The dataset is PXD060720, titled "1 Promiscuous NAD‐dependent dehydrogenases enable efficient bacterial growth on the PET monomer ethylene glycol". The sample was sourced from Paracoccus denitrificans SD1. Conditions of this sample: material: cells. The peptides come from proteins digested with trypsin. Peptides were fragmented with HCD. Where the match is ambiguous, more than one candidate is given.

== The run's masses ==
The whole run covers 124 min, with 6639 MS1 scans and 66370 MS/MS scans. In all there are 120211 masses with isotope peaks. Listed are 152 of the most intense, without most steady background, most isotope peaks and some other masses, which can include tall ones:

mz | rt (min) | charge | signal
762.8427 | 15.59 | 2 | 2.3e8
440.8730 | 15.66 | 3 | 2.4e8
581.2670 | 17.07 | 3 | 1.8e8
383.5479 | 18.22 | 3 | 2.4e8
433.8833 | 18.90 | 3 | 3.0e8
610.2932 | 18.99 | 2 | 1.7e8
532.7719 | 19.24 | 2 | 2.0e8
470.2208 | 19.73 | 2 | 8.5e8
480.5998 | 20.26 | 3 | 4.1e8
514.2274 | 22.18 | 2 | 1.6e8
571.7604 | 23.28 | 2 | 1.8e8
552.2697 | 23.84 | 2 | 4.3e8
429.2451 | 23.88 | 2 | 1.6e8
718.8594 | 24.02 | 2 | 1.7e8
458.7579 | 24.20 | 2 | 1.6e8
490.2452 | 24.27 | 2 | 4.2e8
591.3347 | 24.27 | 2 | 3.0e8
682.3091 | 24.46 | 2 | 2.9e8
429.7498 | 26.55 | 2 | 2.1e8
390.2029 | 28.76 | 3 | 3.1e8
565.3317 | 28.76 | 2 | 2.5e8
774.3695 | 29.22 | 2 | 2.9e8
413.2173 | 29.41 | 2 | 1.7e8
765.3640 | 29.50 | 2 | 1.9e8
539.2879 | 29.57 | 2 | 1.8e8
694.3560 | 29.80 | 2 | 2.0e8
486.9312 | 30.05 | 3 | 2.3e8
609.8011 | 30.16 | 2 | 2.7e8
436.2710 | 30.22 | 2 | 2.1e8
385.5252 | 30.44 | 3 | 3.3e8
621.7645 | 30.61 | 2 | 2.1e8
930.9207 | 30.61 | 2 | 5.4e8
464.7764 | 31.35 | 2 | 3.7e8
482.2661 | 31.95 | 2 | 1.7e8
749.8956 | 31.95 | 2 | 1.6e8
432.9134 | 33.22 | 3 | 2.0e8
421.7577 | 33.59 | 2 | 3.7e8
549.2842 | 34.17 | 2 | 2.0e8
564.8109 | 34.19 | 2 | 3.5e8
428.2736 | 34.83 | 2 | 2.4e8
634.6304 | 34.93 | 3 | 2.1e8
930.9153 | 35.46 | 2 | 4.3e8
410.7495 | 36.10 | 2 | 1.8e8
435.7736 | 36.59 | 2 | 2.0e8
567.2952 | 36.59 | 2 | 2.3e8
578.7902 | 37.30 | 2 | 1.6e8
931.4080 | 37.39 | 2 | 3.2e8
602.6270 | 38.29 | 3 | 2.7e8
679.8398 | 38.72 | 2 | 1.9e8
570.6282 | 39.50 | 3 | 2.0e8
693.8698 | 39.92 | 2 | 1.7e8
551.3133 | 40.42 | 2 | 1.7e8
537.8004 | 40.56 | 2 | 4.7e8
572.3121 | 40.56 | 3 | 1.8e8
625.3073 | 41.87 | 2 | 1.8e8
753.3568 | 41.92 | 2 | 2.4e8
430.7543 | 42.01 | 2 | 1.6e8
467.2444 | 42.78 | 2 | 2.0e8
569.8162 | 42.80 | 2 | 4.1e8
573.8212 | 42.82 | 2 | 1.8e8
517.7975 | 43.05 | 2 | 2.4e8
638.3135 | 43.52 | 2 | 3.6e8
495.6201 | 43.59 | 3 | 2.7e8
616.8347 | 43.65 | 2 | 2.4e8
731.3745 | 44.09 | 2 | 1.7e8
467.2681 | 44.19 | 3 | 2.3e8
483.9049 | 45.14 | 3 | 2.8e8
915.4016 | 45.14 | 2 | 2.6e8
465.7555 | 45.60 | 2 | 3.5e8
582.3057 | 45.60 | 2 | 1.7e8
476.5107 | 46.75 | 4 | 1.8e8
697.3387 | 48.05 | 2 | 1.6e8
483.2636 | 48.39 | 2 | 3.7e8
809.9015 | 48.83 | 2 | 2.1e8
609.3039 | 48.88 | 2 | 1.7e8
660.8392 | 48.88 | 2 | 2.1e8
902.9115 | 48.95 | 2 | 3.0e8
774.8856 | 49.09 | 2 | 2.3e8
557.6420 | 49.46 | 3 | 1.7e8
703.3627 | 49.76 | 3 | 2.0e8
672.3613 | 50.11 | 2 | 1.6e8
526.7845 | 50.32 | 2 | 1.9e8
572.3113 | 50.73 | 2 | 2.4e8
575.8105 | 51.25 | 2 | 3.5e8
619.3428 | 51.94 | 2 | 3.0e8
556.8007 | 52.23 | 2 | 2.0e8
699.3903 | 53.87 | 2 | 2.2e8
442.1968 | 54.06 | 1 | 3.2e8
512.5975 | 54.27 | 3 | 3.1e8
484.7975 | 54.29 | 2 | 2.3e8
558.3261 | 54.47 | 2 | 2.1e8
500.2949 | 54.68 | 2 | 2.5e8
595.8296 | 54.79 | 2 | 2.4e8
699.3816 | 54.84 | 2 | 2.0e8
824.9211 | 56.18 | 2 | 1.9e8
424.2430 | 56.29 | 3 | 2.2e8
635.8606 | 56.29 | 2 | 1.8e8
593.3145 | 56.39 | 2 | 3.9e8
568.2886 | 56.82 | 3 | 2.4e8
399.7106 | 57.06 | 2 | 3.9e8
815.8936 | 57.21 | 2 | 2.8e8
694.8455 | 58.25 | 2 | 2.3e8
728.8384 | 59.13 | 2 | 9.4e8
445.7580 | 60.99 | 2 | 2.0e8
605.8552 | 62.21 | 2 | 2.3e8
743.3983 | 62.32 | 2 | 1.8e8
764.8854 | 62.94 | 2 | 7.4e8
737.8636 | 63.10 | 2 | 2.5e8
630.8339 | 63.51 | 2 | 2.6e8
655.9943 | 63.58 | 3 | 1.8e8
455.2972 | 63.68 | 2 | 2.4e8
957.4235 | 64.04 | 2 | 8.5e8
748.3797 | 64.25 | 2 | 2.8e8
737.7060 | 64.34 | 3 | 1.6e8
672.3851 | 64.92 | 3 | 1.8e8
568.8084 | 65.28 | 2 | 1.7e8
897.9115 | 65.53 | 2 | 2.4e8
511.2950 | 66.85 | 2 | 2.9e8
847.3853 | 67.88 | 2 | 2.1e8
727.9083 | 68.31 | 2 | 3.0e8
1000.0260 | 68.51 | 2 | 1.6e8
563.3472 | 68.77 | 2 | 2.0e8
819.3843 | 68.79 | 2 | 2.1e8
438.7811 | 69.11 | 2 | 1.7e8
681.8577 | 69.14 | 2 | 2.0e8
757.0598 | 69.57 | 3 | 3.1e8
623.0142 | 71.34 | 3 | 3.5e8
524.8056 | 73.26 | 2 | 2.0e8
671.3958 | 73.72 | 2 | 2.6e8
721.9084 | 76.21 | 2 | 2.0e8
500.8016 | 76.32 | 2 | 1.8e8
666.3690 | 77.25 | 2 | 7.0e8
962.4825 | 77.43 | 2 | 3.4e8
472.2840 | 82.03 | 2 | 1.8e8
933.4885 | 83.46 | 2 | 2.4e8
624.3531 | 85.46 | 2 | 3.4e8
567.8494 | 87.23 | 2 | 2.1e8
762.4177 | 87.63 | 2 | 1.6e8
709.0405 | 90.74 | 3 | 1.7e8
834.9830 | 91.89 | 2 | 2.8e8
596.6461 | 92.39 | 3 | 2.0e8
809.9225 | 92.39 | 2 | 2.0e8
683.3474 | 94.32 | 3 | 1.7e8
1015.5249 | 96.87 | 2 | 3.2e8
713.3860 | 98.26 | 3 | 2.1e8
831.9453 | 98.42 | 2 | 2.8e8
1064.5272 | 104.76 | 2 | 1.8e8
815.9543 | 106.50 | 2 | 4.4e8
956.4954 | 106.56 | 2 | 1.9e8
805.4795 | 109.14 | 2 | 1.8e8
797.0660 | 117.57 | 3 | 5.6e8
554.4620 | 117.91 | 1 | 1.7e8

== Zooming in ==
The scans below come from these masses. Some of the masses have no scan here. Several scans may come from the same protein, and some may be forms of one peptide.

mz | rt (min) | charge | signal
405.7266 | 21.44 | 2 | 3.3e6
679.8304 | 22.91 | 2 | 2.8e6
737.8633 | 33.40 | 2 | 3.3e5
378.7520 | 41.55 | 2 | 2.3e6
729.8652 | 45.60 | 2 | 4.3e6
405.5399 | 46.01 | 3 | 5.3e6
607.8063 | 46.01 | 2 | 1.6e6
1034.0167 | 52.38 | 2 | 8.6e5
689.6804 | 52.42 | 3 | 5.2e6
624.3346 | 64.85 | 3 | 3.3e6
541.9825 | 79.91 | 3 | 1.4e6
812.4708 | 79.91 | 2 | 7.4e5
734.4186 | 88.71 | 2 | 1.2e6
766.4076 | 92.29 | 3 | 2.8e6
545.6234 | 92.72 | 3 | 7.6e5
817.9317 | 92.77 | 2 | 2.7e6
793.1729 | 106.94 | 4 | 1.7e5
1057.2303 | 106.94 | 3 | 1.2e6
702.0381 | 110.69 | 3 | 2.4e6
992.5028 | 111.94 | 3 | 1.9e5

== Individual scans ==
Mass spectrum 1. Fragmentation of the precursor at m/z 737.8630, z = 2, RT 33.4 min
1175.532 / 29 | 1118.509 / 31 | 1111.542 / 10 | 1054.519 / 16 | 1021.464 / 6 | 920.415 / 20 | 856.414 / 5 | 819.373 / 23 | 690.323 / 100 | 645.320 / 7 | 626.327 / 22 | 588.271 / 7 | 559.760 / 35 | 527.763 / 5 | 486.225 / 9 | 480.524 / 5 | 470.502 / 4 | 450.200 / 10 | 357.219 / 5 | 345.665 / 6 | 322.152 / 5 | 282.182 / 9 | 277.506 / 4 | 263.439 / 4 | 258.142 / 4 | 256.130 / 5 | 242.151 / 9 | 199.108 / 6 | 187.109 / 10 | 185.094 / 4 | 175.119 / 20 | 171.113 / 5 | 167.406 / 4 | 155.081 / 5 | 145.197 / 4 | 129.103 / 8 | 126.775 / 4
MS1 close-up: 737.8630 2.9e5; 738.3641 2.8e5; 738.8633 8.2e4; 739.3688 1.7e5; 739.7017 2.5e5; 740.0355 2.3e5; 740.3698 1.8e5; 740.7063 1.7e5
Proposed sequence: VSIGPTTEPGDVM[+15.9949]R (confidence 99%)
Labelled peaks:
ion	m/z
y1	175.119
y2	322.152
y6	690.323
y7	819.373
y8	920.415
y9	1021.464
y10	1118.509
y10^2	559.760
y11	1175.532
y11^2	588.271
b2	187.109
b4	357.219
b11	1054.519
y6-CH4SO	626.327
y8-CH4SO	856.414
y10-CH4SO^2	527.763
y11-CH4SO	1111.542
b3-H2O	282.182
internal GP	155.081
internal IG	171.113
internal PT	199.108
internal GPT	256.130

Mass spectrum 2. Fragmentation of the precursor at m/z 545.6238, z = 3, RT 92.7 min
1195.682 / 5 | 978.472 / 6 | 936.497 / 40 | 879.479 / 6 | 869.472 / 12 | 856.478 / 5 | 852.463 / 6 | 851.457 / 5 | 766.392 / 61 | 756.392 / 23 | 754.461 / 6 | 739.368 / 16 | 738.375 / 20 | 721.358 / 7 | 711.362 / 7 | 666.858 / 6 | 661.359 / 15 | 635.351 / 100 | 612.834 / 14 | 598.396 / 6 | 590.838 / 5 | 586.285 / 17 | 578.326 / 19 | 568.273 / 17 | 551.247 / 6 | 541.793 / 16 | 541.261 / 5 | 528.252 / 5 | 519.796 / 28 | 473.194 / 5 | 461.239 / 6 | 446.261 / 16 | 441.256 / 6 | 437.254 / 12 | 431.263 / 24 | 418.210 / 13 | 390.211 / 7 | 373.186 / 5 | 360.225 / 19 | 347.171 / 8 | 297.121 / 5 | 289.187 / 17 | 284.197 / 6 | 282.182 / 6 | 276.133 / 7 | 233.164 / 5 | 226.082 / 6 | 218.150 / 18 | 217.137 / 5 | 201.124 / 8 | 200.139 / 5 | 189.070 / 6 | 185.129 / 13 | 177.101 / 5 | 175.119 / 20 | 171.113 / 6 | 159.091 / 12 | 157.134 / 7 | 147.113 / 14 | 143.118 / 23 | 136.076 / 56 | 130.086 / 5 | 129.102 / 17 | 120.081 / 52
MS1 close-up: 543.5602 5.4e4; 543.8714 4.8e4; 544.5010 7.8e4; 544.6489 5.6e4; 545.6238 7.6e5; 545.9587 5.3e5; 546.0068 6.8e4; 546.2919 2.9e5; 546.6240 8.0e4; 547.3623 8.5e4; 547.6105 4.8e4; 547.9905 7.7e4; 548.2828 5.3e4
Proposed sequence: AGTENLIGIMGFAAAAK (confidence 99%)
Labelled peaks:
ion	m/z
y1	147.113
y2	218.150
y3	289.187
y4	360.225
y5	431.263
y6	578.326
y7	635.351
y8	766.392
y9	879.479
y10	936.497
b5	473.194
b6	586.285
b8	756.392
b9	869.472
y1-H2O	129.102
y1-NH3	130.086
y2-H2O	200.139
y2-NH3	201.124
b6-H2O	568.273
b8-H2O	738.375
b8-NH3	739.368
b9-H2O	851.457
internal IG-CO	143.118
internal IG	171.113
internal MG	189.070
internal GFA	276.133
internal LIG	284.197
internal GFAA	347.171
imm(F)	120.081

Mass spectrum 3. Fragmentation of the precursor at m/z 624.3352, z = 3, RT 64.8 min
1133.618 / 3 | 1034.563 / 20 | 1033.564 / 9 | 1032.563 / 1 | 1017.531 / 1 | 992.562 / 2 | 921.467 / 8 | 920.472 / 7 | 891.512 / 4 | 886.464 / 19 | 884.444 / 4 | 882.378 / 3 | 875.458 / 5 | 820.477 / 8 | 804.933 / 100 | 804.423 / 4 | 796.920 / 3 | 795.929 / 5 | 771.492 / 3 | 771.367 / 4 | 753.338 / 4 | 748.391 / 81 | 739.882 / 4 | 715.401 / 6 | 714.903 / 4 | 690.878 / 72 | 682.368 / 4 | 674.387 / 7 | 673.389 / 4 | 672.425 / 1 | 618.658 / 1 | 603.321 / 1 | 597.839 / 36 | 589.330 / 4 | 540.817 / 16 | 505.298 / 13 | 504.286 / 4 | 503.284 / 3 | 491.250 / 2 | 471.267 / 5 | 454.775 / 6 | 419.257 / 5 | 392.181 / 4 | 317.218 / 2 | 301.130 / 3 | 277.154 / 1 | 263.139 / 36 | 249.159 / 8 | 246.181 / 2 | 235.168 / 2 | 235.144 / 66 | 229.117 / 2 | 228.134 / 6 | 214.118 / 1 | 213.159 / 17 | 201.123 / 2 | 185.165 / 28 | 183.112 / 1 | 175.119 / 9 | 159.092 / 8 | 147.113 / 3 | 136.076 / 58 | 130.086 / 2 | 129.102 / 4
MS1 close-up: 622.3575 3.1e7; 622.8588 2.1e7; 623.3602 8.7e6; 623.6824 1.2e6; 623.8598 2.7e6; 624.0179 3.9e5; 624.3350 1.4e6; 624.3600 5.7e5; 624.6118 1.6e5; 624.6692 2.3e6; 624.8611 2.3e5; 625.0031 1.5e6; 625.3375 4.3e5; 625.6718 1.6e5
Proposed sequence: VYLDWNATAPLRPQAR (confidence 99%)
Labelled peaks:
ion	m/z
y1	175.119
y4	471.267
y7^2	419.257
y8^2	454.775
y9^2	505.298
y10^2	540.817
y11^2	597.839
y12^2	690.878
y13^2	748.391
y14^2	804.933
y15^2	886.464
b2	263.139
b4	491.250
y7-NH3	820.477
y8-NH3	891.512
y9-NH3	992.562
y11-NH3^2	589.330
y12-NH3^2	682.368
y13-NH3^2	739.882
y14-H2O^2	795.929
b14-H2O^2	804.423
a2	235.144
prec-NH3^3	618.658
internal LD-CO	201.123
internal LD	229.117
internal YL-CO	249.159
internal YL	277.154
internal WN	301.130
internal YLD	392.181
imm(Y)	136.076
imm(W)	159.092

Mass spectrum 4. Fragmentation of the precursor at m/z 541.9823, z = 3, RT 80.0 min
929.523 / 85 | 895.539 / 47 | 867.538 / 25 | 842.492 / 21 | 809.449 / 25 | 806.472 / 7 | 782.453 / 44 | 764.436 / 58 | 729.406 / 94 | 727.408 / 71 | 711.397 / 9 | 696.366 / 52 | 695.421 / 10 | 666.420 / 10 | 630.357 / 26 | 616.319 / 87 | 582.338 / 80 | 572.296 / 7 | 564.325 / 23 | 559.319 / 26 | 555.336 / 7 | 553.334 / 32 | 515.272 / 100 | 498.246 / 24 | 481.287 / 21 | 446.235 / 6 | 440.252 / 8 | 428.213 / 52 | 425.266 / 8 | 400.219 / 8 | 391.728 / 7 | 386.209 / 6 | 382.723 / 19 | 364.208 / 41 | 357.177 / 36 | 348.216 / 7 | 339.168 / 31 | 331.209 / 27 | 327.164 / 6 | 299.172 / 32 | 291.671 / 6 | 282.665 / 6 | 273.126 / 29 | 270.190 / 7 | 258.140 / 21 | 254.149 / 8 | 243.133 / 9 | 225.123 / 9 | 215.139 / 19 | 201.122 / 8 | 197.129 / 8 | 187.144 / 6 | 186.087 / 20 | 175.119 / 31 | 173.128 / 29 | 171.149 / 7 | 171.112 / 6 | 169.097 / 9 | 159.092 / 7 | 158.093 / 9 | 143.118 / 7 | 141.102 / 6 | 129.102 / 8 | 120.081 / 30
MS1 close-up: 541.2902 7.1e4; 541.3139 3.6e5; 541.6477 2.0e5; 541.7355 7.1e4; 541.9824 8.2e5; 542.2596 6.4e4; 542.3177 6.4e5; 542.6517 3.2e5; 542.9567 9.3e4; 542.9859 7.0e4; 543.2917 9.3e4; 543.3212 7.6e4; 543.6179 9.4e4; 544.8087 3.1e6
Proposed sequence: RLPNTLSILTPGWR (confidence 99%)
Labelled peaks:
ion	m/z
y1	175.119
y4	515.272
y4^2	258.140
y5	616.319
y6	729.406
y7	842.492
y8	929.523
b2	270.190
b4	481.287
b5	582.338
b5^2	291.671
b6	695.421
b6^2	348.216
b7	782.453
b7^2	391.728
b8	895.539
b10^2	555.336
y1-NH3	158.093
y4-NH3	498.246
y6-H2O	711.397
b5-H2O	564.325
b5-H2O^2	282.665
b7-H2O	764.436
b7-H2O^2	382.723
a8	867.538
internal LS-CO	173.128
internal TL-CO	187.144
internal TL-H2O	197.129
internal LS	201.122
internal TL	215.139
imm(W)	159.092

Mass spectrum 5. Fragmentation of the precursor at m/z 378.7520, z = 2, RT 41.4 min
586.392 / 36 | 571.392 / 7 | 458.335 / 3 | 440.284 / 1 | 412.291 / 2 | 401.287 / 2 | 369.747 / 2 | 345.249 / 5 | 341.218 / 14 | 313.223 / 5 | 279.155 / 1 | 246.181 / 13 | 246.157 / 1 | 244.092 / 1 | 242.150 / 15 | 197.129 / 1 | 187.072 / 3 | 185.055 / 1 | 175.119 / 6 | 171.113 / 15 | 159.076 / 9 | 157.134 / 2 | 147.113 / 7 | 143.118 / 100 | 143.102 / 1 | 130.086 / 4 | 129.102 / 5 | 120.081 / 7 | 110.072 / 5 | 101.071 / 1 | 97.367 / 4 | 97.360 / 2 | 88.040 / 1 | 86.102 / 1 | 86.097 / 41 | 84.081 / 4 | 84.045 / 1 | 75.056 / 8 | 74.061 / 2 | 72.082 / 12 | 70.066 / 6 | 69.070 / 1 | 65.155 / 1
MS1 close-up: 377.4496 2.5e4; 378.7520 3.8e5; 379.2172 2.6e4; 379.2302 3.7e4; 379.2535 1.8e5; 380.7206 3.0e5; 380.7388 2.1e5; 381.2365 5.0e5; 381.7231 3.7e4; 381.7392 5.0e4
Proposed sequence: GIGALVVK (confidence 99%)
Labelled peaks:
ion	m/z
y1	147.113
y2	246.181
y3	345.249
y4	458.335
y6	586.392
b2	171.113
y1-H2O	129.102
y1-NH3	130.086
a2	143.118
prec-H2O^2	369.747
internal IGA	242.150
internal GALV	341.218
imm(V)	72.082
imm(K-NH3)	84.081
imm(L/I)	86.097

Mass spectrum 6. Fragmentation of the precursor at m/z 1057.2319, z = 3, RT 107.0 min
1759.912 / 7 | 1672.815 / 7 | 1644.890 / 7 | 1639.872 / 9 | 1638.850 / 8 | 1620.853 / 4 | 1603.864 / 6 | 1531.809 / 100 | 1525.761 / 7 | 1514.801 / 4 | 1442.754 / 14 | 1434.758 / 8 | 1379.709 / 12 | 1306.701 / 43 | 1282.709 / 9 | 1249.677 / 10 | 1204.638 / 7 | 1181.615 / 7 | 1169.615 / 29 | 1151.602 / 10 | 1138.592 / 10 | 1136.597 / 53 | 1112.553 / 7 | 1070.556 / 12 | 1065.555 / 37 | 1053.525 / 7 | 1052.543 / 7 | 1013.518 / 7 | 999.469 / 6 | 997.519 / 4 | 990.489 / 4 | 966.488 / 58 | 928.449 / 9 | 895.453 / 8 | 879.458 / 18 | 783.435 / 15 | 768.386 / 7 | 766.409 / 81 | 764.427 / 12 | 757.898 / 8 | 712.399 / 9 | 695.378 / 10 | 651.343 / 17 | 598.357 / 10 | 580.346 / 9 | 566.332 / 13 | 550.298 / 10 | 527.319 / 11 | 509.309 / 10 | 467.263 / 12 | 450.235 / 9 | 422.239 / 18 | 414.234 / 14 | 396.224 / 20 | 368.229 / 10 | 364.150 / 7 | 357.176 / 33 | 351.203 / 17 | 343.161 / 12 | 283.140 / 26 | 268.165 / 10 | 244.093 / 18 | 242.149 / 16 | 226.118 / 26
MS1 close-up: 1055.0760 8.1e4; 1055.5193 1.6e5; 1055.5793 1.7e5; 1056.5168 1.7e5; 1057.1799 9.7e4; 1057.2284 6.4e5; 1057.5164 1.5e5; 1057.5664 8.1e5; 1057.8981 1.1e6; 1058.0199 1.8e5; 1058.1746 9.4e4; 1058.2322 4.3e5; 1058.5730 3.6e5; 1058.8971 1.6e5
Proposed sequence: ATLQLANAETGVIQDLPQGLAVSDLTQAFGK (confidence 99%)
Labelled peaks:
ion	m/z
y3	351.203
y4	422.239
y5	550.298
y6	651.343
y7	764.427
y8	879.458
y9	966.488
y10	1065.555
y11	1136.597
y12	1249.677
y13	1306.701
y14	1434.758
y15	1531.809
y15^2	766.409
y16	1644.890
y17	1759.912
y28^2	1442.754
b4	414.234
b5	527.319
b6	598.357
b7	712.399
b8	783.435
b10	1013.518
b11	1070.556
b12	1169.615
b13	1282.709
y15-NH3^2	757.898
b3-H2O	268.165
b4-H2O	396.224
b5-H2O	509.309
b6-H2O	580.346
b7-NH3	695.378
b9-NH3	895.453
b11-H2O	1052.543
b11-NH3	1053.525
b12-H2O	1151.602
b16-H2O	1620.853
internal PQ	226.118
internal LQ	242.149
internal QD	244.093
internal PQG	283.140
internal IQD	357.176
internal PQGLA	467.263
internal PQGLAV	566.332

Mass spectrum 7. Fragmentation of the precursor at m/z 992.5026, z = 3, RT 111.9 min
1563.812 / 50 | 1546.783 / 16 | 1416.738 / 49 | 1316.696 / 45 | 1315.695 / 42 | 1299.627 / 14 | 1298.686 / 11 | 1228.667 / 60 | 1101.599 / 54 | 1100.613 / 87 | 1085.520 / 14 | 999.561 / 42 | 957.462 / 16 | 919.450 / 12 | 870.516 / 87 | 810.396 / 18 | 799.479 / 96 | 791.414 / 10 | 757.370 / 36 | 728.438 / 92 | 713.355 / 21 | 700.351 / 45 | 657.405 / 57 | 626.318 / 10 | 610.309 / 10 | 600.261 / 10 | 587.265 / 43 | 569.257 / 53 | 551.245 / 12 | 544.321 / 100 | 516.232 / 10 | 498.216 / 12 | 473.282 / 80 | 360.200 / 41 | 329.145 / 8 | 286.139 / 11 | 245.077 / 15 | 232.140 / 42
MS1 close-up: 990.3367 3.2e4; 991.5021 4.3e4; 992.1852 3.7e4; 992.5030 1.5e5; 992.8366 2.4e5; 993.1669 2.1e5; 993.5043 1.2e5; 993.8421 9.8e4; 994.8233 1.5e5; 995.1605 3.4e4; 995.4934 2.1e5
Proposed sequence: EDVATALGAEGADVIFTSGATEAAALALQGR (confidence 99%)
Labelled peaks:
ion	m/z
y2	232.140
y3	360.200
y4	473.282
y5	544.321
y6	657.405
y7	728.438
y8	799.479
y9	870.516
y10	999.561
y11	1100.613
y13	1228.667
y14	1315.695
y15	1416.738
y16	1563.812
y28^2	1316.696
b2	245.077
b5	516.232
b6	587.265
b7	700.351
b8	757.370
b10	957.462
b12	1085.520
b14	1299.627
y14-NH3	1298.686
y16-NH3	1546.783
b5-H2O	498.216
b6-H2O	569.257
b9-H2O	810.396
internal DVA	286.139
internal AEGA	329.145

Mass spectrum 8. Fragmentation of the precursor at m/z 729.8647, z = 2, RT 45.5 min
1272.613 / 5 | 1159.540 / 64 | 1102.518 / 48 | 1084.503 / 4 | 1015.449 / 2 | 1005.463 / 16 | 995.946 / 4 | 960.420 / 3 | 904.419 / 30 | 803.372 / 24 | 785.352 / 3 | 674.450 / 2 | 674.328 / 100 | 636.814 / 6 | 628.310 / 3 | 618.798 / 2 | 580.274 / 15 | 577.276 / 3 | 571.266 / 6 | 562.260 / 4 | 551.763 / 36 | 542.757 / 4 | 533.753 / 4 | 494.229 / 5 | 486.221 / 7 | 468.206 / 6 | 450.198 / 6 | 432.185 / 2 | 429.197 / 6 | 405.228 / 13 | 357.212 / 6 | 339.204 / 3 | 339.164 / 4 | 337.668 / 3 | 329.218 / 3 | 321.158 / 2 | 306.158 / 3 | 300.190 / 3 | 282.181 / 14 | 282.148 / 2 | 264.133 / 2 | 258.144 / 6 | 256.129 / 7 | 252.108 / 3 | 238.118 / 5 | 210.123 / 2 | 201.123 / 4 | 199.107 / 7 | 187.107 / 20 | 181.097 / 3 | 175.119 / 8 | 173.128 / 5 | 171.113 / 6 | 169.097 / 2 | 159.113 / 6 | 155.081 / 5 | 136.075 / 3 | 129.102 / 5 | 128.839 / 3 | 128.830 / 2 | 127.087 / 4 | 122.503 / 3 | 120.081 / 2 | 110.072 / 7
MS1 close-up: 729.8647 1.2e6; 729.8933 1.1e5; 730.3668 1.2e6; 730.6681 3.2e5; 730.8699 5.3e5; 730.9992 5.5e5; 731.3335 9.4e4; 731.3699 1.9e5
Compared with scan 1, the neutral mass is about 16.00 Da lighter. Shared peaks include scan 1's b2, b4 and y1. Shifted by that mass: scan 1's y2 to 306.158, y6 to 674.328, y7 to 803.372, y8 to 904.419, y9 to 1005.463.
Proposed sequence: VSIGPTTEPGDVMR (confidence 99%)
Labelled peaks:
ion	m/z
y1	175.119
y2	306.158
y3	405.228
y5	577.276
y6	674.328
y7	803.372
y8	904.419
y9	1005.463
y10	1102.518
y10^2	551.763
y11	1159.540
y11^2	580.274
y12	1272.613
y12^2	636.814
b2	187.107
b3	300.190
b4	357.212
y7-H2O	785.352
y9-H2O^2	494.229
y10-H2O	1084.503
y10-H2O^2	542.757
y11-H2O^2	571.266
b2-H2O	169.097
b3-H2O	282.181
b4-H2O	339.204
a2	159.113
a4	329.218
internal GP-CO	127.087
internal GP	155.081
internal IG	171.113
internal SI-CO	173.128
internal PT-H2O	181.097
internal PT	199.107
internal SI	201.123
internal GPT-H2O	238.118
internal GPT	256.129
internal SIG	258.144
internal PTTE	429.197

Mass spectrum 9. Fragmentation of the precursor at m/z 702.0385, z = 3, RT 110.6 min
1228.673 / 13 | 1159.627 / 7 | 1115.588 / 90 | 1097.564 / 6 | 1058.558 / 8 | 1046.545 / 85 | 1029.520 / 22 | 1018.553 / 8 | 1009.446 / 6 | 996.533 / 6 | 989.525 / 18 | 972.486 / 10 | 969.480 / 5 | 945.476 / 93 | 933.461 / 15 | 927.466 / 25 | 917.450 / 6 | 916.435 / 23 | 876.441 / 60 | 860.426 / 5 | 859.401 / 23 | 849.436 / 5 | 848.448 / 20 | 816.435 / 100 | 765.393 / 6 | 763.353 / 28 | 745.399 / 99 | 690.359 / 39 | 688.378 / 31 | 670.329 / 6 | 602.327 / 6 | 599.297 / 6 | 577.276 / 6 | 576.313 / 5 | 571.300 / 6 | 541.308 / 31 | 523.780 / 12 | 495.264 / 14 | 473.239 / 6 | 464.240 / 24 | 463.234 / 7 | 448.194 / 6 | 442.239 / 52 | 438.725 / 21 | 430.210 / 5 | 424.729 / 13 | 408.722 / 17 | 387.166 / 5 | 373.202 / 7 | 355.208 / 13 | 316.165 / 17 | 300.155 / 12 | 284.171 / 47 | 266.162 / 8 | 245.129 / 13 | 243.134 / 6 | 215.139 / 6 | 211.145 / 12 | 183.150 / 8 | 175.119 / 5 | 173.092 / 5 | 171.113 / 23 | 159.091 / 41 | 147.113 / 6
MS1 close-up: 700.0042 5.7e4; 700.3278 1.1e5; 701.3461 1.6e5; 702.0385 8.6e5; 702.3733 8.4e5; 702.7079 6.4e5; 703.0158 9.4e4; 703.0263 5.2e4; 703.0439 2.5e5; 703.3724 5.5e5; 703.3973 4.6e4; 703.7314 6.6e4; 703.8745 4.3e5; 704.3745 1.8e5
Proposed sequence: IPFAFNWLGIEAGFVSAHK (confidence 90%) or PIFAFNWLGIEAGFVSAHK (confidence 5%)
Labelled peaks, assuming the first:
ion	m/z
y1	147.113
y2	284.171
y3	355.208
y4	442.239
y5	541.308
y6	688.378
y7	745.399
y7^2	373.202
y8	816.435
y8^2	408.722
y9	945.476
y9^2	473.239
y10	1058.558
y11	1115.588
y12	1228.673
b2	211.145
b5	576.313
b6	690.359
b7	876.441
b8	989.525
b9	1046.545
b10	1159.627
y2-H2O	266.162
y9-H2O	927.466
y9-H2O^2	464.240
y11-H2O	1097.564
b8-NH3	972.486
b9-NH3	1029.520
a2	183.150
a7	848.448
a9	1018.553
internal LG	171.113
internal IE-CO	215.139
internal IE	243.134
internal PF	245.129
internal GIE	300.155
internal PFA	316.165
internal FNW	448.194
internal PFAF	463.234
internal PFAFN	577.276
internal PFAFNW	763.353
imm(W)	159.091

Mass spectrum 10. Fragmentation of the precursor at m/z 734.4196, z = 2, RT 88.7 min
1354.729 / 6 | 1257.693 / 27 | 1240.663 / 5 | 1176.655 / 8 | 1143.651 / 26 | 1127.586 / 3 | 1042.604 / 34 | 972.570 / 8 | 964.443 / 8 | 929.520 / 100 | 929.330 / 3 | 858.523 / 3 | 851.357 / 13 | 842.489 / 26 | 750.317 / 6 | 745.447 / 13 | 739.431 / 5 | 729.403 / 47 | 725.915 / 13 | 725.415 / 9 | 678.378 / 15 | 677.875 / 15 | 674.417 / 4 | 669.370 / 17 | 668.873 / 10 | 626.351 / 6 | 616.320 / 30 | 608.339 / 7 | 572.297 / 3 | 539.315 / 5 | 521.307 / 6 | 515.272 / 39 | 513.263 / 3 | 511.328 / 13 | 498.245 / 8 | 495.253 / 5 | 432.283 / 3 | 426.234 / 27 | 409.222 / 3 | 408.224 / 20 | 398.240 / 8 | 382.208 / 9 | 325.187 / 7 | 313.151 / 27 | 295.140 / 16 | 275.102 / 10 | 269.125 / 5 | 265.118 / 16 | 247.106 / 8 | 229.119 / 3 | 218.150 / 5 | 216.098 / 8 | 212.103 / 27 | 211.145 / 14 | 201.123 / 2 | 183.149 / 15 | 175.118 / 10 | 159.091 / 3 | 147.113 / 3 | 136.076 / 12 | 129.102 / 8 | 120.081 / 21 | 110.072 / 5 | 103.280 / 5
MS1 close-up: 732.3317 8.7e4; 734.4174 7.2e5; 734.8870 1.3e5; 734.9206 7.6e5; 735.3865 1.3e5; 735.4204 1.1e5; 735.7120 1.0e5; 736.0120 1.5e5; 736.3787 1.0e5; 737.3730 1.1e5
Relative to scan 4, the neutral mass is about 156.10 Da lighter. Recurring here: that scan's y1, y4, y5, y6, y7 and y8. Shifted by that mass: scan 4's b4 to 325.187 (b3 here), b5 to 426.234 (b4 here), b6 to 539.315 (b5 here), b7 to 626.351 (b6 here), b8 to 739.431 (b7 here).
Proposed sequence: LPNTLSILTPGWR (confidence 99%)
Labelled peaks:
ion	m/z
y1	175.118
y4	515.272
y5	616.320
y6	729.403
y7	842.489
y8	929.520
y9	1042.604
y10	1143.651
y11	1257.693
y12^2	677.875
b2	211.145
b3	325.187
b4	426.234
b5	539.315
b6	626.351
b7	739.431
y4-NH3	498.245
y11-NH3	1240.663
y12-H2O^2	668.873
y12-NH3^2	669.370
b4-H2O	408.224
b5-H2O	521.307
b6-H2O	608.339
a2	183.149
a4	398.240
prec-H2O^2	725.415
internal LS	201.123
internal PN	212.103
internal NT	216.098
internal PNT-H2O	295.140
internal PNT	313.151
internal PNTLS	513.263
imm(W)	159.091
y12^2 M+1	678.378
prec-H2O^2 M+1	725.915
Likely co-fragmented peptide: LASQLTGLDIDILTEEEESK (3+), giving y1 147.113, y6 750.317, y7 851.357, y8 964.443, b11 1127.586

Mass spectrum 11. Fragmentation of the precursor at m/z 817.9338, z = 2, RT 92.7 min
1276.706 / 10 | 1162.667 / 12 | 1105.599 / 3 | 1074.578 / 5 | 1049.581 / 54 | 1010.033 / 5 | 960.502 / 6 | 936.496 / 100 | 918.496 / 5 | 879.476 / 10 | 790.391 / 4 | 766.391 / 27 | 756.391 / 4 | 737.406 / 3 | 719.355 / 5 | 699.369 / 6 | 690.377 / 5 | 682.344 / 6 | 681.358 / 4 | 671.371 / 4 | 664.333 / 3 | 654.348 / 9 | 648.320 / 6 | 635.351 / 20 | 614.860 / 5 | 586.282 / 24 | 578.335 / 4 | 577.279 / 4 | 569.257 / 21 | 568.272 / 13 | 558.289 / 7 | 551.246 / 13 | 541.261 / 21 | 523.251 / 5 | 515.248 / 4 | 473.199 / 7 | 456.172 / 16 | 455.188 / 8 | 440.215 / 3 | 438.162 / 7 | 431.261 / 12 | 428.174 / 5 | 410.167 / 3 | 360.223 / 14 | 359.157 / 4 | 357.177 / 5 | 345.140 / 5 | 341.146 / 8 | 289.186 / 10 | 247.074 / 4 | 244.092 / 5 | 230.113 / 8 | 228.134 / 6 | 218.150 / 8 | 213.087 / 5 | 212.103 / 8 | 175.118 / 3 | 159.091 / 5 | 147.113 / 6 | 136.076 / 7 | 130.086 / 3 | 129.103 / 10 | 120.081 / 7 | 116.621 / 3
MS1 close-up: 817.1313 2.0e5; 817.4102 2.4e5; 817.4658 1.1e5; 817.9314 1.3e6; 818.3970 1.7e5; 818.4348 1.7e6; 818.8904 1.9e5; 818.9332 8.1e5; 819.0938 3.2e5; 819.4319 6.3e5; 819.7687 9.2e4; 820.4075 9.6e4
The same neutral mass as scan 2, in a different charge state and at about the same time. The peaks in common include scan 2's y3, y4, y5, y6, y7, y8, y9 and y10.
Proposed sequence: AGTENLIGIMGFAAAAK (confidence 99%)
Labelled peaks:
ion	m/z
y1	147.113
y2	218.150
y3	289.186
y4	360.223
y5	431.261
y6	578.335
y7	635.351
y8	766.391
y9	879.476
y10	936.496
y11	1049.581
y12	1162.667
y13	1276.706
b3	230.113
b4	359.157
b5	473.199
b6	586.282
b7	699.369
b8	756.391
y1-H2O	129.103
y1-NH3	130.086
b3-H2O	212.103
b4-H2O	341.146
b5-H2O	455.188
b5-NH3	456.172
b6-H2O	568.272
b6-NH3	569.257
b7-H2O	681.358
b7-NH3	682.344
a6	558.289
a7	671.371
internal NL	228.134
internal EN	244.092
internal TEN	345.140
internal ENL	357.177
imm(F)	120.081

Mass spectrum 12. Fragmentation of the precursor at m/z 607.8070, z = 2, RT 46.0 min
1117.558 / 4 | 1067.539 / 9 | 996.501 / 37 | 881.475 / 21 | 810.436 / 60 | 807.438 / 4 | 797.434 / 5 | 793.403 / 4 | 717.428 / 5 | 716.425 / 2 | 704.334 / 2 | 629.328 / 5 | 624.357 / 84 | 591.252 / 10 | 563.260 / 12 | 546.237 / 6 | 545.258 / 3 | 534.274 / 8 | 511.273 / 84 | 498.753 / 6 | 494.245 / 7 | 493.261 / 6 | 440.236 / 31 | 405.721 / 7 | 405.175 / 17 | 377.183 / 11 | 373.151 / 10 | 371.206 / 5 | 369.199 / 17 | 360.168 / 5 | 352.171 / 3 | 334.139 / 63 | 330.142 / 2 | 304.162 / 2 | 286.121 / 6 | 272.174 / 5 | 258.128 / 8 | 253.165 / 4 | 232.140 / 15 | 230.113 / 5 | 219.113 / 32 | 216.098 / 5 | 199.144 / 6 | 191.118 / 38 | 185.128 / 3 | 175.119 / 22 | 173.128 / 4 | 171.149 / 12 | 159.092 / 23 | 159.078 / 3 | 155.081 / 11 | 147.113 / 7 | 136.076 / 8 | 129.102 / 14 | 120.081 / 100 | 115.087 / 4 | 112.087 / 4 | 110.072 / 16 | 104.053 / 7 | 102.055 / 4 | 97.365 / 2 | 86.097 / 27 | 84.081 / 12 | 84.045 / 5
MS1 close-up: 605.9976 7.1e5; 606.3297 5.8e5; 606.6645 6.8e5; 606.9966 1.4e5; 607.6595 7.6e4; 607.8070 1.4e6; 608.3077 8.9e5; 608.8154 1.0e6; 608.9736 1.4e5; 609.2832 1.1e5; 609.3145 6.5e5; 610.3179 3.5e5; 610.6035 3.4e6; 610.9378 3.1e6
Proposed sequence: FADAWLAAHGR (confidence 99%)
Labelled peaks:
ion	m/z
y1	175.119
y2	232.140
y3	369.199
y4	440.236
y5	511.273
y6	624.357
y7	810.436
y7^2	405.721
y8	881.475
y9	996.501
y9^2	498.753
y10	1067.539
y10^2	534.274
b2	219.113
b3	334.139
b4	405.175
b5	591.252
b6	704.334
y3-NH3	352.171
y5-NH3	494.245
y7-NH3	793.403
a2	191.118
a4	377.183
a5	563.260
internal LA	185.128
internal AWL	371.206
internal DAW	373.151
imm(L/I)	86.097
imm(H)	110.072
imm(R-NH3)	112.087
imm(F)	120.081
imm(W)	159.092

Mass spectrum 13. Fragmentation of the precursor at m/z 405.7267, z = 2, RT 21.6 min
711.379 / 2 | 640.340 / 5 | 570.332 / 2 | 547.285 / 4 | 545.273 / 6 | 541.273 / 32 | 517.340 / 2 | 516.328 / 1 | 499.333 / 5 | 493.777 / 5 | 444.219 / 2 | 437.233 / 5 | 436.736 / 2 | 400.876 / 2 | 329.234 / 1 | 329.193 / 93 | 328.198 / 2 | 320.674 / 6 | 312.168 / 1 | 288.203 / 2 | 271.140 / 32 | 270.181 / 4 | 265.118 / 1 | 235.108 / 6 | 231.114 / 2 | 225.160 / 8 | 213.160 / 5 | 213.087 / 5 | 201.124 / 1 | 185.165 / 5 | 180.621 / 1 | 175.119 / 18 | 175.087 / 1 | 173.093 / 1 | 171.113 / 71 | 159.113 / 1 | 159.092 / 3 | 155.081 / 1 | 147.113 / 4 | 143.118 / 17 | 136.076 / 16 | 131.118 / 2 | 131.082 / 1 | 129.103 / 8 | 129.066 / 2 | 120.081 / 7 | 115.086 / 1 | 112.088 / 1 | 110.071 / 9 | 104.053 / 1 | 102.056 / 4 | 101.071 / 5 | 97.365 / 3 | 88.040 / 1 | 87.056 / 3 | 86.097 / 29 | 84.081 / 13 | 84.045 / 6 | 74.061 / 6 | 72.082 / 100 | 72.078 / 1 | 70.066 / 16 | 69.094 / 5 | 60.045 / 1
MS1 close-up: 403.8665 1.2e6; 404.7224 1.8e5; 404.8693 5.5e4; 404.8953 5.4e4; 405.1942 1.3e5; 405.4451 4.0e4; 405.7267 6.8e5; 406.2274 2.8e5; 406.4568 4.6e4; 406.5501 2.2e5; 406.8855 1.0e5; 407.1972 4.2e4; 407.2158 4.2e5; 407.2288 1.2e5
Proposed sequence: VAVPDPGR (confidence 99%)
Labelled peaks:
ion	m/z
y1	175.119
y3	329.193
y4	444.219
y5	541.273
y5^2	271.140
y6	640.340
y6^2	320.674
y7	711.379
b2	171.113
b3	270.181
y3-NH3	312.168
a2	143.118
internal PG	155.081
internal PD	213.087
imm(P)	70.066
imm(V)	72.082
imm(D)	88.040
imm(R-NH3)	112.088

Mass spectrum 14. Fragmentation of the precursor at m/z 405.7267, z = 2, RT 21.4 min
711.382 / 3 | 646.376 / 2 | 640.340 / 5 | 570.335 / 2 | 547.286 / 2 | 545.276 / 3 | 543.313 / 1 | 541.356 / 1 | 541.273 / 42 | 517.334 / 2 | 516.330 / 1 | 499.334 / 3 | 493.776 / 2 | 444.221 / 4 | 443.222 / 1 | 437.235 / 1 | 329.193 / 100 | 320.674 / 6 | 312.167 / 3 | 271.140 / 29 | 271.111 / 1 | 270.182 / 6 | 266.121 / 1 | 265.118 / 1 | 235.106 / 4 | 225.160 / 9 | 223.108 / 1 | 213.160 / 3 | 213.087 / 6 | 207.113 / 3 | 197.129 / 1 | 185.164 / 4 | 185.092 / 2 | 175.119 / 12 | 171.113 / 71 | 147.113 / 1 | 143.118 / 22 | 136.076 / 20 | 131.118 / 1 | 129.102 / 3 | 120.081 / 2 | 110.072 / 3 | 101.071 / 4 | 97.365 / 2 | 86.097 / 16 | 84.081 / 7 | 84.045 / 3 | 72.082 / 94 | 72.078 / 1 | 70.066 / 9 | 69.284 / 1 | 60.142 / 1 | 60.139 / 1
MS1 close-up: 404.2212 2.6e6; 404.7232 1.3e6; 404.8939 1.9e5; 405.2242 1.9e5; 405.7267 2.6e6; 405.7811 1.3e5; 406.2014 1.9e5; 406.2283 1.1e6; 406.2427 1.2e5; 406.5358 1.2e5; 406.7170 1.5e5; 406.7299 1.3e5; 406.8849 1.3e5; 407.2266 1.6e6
Same precursor as scan 13 and at about the same time. Shared peaks include that scan's y1, y3, y4, y5, y5^2, y6, y6^2 and y7.
Proposed sequence: VAVPDPGR (confidence 99%)
Labelled peaks:
ion	m/z
y1	175.119
y3	329.193
y4	444.221
y5	541.273
y5^2	271.140
y6	640.340
y6^2	320.674
y7	711.382
b2	171.113
b3	270.182
y3-NH3	312.167
a2	143.118
internal PD-CO	185.092
internal VP	197.129
internal PD	213.087
imm(P)	70.066
imm(V)	72.082

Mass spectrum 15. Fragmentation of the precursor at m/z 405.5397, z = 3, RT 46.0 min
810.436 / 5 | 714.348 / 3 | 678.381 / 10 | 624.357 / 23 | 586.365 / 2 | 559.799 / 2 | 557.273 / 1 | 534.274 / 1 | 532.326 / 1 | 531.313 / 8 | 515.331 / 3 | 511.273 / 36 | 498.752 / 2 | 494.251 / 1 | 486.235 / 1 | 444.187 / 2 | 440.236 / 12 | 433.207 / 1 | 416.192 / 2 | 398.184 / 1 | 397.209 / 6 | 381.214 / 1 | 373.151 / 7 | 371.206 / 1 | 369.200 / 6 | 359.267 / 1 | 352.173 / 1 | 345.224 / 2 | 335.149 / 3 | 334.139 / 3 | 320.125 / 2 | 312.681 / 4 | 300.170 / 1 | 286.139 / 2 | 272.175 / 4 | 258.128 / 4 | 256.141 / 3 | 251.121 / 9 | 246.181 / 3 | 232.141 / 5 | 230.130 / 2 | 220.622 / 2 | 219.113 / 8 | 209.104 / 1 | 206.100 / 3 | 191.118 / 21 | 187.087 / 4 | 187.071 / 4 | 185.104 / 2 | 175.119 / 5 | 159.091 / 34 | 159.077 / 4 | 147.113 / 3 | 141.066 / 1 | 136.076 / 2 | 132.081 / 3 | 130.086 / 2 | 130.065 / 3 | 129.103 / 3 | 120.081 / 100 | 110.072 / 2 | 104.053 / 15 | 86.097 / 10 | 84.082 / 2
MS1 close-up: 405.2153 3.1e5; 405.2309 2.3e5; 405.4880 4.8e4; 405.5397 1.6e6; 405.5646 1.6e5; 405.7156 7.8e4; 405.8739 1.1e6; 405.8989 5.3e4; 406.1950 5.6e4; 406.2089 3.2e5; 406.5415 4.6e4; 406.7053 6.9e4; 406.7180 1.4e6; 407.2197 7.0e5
Same neutral mass as scan 12, in a different charge state and at about the same time. The peaks in common include that scan's y2, y3, y4, y5, y6, y7, y9^2 and y10^2.
Proposed sequence: FADAWLAAHGR (confidence 99%)
Labelled peaks:
ion	m/z
y1	175.119
y2	232.141
y3	369.200
y3^2	185.104
y4	440.236
y4^2	220.622
y5	511.273
y5^2	256.141
y6	624.357
y6^2	312.681
y7	810.436
y9^2	498.752
y10^2	534.274
b2	219.113
b3	334.139
y3-NH3	352.173
y5-NH3	494.251
y7-NH3^2	397.209
a2	191.118
internal AD-CO	159.077
internal AD	187.071
internal AH	209.104
internal WL-CO	272.175
internal WL	300.170
internal AWL	371.206
internal DAW	373.151
internal ADAW	444.187
internal DAWL	486.235
imm(L/I)	86.097
imm(H)	110.072
imm(F)	120.081
imm(W)	159.091

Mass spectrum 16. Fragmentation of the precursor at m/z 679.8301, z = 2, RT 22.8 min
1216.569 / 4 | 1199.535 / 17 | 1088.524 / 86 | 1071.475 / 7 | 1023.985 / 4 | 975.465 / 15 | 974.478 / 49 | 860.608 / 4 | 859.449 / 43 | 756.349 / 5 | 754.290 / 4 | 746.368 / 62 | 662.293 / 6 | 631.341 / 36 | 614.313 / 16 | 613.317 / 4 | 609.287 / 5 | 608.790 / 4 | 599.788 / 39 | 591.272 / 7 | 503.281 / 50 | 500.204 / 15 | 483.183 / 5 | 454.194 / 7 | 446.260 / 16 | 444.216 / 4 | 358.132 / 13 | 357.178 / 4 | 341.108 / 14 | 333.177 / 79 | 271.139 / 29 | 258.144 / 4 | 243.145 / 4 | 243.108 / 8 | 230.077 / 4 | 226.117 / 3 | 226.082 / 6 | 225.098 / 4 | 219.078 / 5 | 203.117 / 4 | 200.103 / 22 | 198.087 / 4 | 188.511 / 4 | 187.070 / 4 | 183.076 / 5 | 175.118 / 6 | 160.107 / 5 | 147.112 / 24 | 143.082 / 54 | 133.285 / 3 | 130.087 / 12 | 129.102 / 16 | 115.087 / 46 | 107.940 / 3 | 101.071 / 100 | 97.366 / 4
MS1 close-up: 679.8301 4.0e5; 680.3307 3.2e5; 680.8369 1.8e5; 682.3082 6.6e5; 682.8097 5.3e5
Proposed sequence: AAQNDLDQGIGEK (confidence 99%)
Labelled peaks:
ion	m/z
y1	147.112
y3	333.177
y4	446.260
y5	503.281
y6	631.341
y7	746.368
y8	859.449
y9	974.478
y10	1088.524
y11	1216.569
y11^2	608.790
b2	143.082
b3	271.139
b5	500.204
y1-H2O	129.102
y1-NH3	130.087
y2-H2O	258.144
y6-NH3	614.313
y11-H2O^2	599.788
b5-NH3	483.183
a2	115.087
a3	243.145
internal GE	187.070
internal AQ	200.103
internal ND	230.077
internal QN	243.108
internal LDQ	357.178
imm(Q)	101.071
y11^2 M+1	609.287

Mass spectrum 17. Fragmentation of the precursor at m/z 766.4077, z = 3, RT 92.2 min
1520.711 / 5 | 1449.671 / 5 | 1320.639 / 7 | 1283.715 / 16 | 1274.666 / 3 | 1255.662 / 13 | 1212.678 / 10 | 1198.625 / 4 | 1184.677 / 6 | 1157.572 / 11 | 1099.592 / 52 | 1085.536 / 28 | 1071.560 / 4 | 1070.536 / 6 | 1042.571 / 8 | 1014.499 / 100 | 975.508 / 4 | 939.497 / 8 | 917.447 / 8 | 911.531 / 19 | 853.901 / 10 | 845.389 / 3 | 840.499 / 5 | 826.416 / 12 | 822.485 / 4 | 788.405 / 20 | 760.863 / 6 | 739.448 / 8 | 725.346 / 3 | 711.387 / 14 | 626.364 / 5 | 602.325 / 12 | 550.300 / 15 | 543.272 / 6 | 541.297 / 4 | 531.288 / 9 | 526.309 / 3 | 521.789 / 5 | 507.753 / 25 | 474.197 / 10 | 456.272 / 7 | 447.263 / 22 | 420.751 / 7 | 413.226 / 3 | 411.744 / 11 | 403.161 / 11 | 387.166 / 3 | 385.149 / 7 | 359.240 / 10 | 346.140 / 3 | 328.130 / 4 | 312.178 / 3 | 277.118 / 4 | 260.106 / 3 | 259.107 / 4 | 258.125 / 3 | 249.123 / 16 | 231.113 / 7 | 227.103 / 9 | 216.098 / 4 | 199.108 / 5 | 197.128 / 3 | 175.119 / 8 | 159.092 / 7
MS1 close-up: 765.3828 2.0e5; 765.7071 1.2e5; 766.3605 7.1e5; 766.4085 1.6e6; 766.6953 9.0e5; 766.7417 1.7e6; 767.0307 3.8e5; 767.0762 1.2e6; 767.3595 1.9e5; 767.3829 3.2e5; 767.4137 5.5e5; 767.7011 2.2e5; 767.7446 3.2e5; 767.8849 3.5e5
Proposed sequence: VRPSSVLTAMGIAPEWAGDAIR (confidence 99%)
Labelled peaks:
ion	m/z
y1	175.119
y3	359.240
y5	531.288
y6	602.325
y7	788.405
y8	917.447
y9	1014.499
y9^2	507.753
y10	1085.536
y10^2	543.272
y11	1198.625
b6	626.364
b7	739.448
b8	840.499
b8^2	420.751
b9	911.531
b9^2	456.272
b10	1042.571
b10^2	521.789
b11	1099.592
b11^2	550.300
b12	1212.678
b13	1283.715
b8-H2O	822.485
b8-H2O^2	411.744
b9-H2O^2	447.263
b11-H2O^2	541.297
a12	1184.677
internal PE-CO	199.108
internal PE	227.103
internal WA	258.125
internal AMG	260.106
internal EWA	387.166
imm(W)	159.092
Likely co-fragmented peptide: EFSGAVWAEYSMLDGQLTHR (3+), giving b2 277.118, y2 312.178, y3 413.226, y4 526.309, y6 711.387, y7 826.416, y8 939.497, y9 1070.536, y10 1157.572, y11 1320.639, y12 1449.671, y13 1520.711

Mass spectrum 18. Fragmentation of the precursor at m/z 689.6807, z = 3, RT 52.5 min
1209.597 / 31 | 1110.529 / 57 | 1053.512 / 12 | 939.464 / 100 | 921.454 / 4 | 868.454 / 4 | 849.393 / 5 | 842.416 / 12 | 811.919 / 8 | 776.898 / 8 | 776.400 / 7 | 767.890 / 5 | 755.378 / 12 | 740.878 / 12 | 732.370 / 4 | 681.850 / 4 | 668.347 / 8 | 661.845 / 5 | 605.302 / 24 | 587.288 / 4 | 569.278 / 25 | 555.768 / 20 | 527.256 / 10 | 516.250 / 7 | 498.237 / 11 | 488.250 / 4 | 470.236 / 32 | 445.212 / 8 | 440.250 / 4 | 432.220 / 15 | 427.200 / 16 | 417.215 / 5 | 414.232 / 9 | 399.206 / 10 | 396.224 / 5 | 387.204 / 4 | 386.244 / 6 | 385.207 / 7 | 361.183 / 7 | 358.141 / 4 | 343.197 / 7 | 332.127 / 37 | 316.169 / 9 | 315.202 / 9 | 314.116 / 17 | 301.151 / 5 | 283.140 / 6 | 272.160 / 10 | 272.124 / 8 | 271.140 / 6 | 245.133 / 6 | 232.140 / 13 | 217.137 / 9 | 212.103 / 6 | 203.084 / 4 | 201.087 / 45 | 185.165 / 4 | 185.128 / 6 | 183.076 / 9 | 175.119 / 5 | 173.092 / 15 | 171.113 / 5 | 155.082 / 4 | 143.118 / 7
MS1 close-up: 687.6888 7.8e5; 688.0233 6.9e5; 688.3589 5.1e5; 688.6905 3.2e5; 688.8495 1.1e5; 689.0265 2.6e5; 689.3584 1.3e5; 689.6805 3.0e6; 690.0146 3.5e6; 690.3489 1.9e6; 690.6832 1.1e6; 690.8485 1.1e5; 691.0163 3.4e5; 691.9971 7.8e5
Proposed sequence: EAMLAATGIVGNPSSVHAEGR (confidence 99%)
Labelled peaks:
ion	m/z
y1	175.119
y2	232.140
y3	361.183
y4	432.220
y5	569.278
y6	668.347
y7	755.378
y8	842.416
y9	939.464
y9^2	470.236
y10	1053.512
y10^2	527.256
y11	1110.529
y11^2	555.768
y12	1209.597
y12^2	605.302
y13^2	661.845
y15^2	740.878
y16^2	776.400
y17^2	811.919
y18^2	868.454
b2	201.087
b3	332.127
b4	445.212
b5	516.250
b6	587.288
y9-H2O	921.454
y15-NH3^2	732.370
y16-NH3^2	767.890
b2-H2O	183.076
b3-H2O	314.116
b4-H2O	427.200
b5-H2O	498.237
a2	173.092
a4	417.215
a5	488.250
internal GI-CO	143.118
internal GI	171.113
internal LA	185.128
internal AM	203.084
internal NP	212.103
internal ML-CO	217.137
internal ML	245.133
internal VGN	271.140
internal PSS	272.124
internal TGI	272.160
internal AATG	301.151
internal AML	316.169
internal ATGI	343.197
internal AMLA	387.204
y16^2 M+1	776.898

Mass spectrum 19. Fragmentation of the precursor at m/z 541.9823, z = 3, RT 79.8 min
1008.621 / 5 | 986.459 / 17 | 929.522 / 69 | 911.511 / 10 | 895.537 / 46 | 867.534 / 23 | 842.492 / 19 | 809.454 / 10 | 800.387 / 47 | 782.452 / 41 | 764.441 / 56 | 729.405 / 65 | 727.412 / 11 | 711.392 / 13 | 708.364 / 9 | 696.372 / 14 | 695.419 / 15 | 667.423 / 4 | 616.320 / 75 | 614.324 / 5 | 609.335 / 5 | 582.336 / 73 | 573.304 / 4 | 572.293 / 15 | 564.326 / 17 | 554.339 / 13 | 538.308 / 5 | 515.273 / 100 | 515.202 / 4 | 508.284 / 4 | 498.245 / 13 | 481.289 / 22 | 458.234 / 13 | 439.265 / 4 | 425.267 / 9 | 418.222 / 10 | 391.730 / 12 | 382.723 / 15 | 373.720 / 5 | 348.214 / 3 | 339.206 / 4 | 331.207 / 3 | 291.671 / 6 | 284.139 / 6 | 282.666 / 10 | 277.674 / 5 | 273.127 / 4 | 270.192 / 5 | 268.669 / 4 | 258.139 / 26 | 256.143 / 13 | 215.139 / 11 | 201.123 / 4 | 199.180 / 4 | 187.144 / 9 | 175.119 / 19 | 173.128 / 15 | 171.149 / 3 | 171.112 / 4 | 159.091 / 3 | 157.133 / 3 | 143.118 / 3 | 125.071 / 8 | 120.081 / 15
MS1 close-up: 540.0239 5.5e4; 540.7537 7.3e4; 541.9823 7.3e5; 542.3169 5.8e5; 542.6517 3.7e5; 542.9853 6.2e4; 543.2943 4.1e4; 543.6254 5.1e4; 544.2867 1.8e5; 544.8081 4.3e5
The same precursor as scan 4 and at about the same time. The peaks in common include that scan's b8, y1, y4, y4^2, y5, y6, y7 and y8.
Proposed sequence: RLPNTLSILTPGWR (confidence 99%)
Labelled peaks:
ion	m/z
y1	175.119
y3	418.222
y4	515.273
y4^2	258.139
y5	616.320
y6	729.405
y7	842.492
y8	929.522
b2	270.192
b4	481.289
b5	582.336
b5^2	291.671
b6	695.419
b6^2	348.214
b7	782.452
b7^2	391.730
b8	895.537
b9	1008.621
y4-NH3	498.245
y6-H2O	711.392
y8-H2O	911.511
b5-H2O	564.326
b5-H2O^2	282.666
b6-H2O^2	339.206
b7-H2O	764.441
b7-H2O^2	382.723
b8-H2O^2	439.265
a5	554.339
a6	667.423
internal LS-CO	173.128
internal TL-CO	187.144
internal LS	201.123
internal TL	215.139
imm(W)	159.091

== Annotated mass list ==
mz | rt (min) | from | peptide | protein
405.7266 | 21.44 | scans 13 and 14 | VAVPDPGR | Cysteine desulfurase (A1B935)
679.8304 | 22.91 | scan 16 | AAQNDLDQGIGEK | Cysteine desulfurase (A1B935)
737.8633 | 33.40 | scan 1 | VSIGPTTEPGDVM[+15.9949]R | Cysteine desulfurase (A1B935)
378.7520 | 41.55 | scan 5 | GIGALVVK | Cysteine desulfurase (A1B935)
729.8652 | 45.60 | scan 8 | VSIGPTTEPGDVMR | Cysteine desulfurase (A1B935)
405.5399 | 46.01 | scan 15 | FADAWLAAHGR | Cysteine desulfurase (A1B935)
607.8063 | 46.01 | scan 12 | FADAWLAAHGR | Cysteine desulfurase (A1B935)
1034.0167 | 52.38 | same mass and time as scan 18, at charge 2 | EAMLAATGIVGNPSSVHAEGR | Cysteine desulfurase (A1B935)
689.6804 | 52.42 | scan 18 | EAMLAATGIVGNPSSVHAEGR | Cysteine desulfurase (A1B935)
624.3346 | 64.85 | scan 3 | VYLDWNATAPLRPQAR | Cysteine desulfurase (A1B935)
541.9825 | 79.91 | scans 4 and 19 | RLPNTLSILTPGWR | Cysteine desulfurase (A1B935)
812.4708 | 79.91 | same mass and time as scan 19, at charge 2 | RLPNTLSILTPGWR | Cysteine desulfurase (A1B935)
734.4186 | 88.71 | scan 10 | LPNTLSILTPGWR | Cysteine desulfurase (A1B935)
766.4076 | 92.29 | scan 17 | VRPSSVLTAMGIAPEWAGDAIR | Cysteine desulfurase (A1B935)
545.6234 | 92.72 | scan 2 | AGTENLIGIMGFAAAAK | Cysteine desulfurase (A1B935)
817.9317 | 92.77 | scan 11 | AGTENLIGIMGFAAAAK | Cysteine desulfurase (A1B935)
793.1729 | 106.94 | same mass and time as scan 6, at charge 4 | ATLQLANAETGVIQDLPQGLAVSDLTQAFGK | Cysteine desulfurase (A1B935)
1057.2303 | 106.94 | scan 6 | ATLQLANAETGVIQDLPQGLAVSDLTQAFGK | Cysteine desulfurase (A1B935)
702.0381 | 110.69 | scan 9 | IPFAFNWLGIEAGFVSAHK | Cysteine desulfurase (A1B935)
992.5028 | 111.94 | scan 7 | EDVATALGAEGADVIFTSGATEAAALALQGR | Cysteine desulfurase (A1B935)

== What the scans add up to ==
- Scans 1, 2, 3, 4, 5, 6, 7, 8, 9, 10, 11, 12, 13, 14, 15, 16, 17, 18 and 19: 14 peptides of Cysteine desulfurase (Pden_3963, A1B935). These scans cover residues 4-40, 51-81, 109-166, 172-179, 199-228, 256-269 and 295-341 of its 355 residues.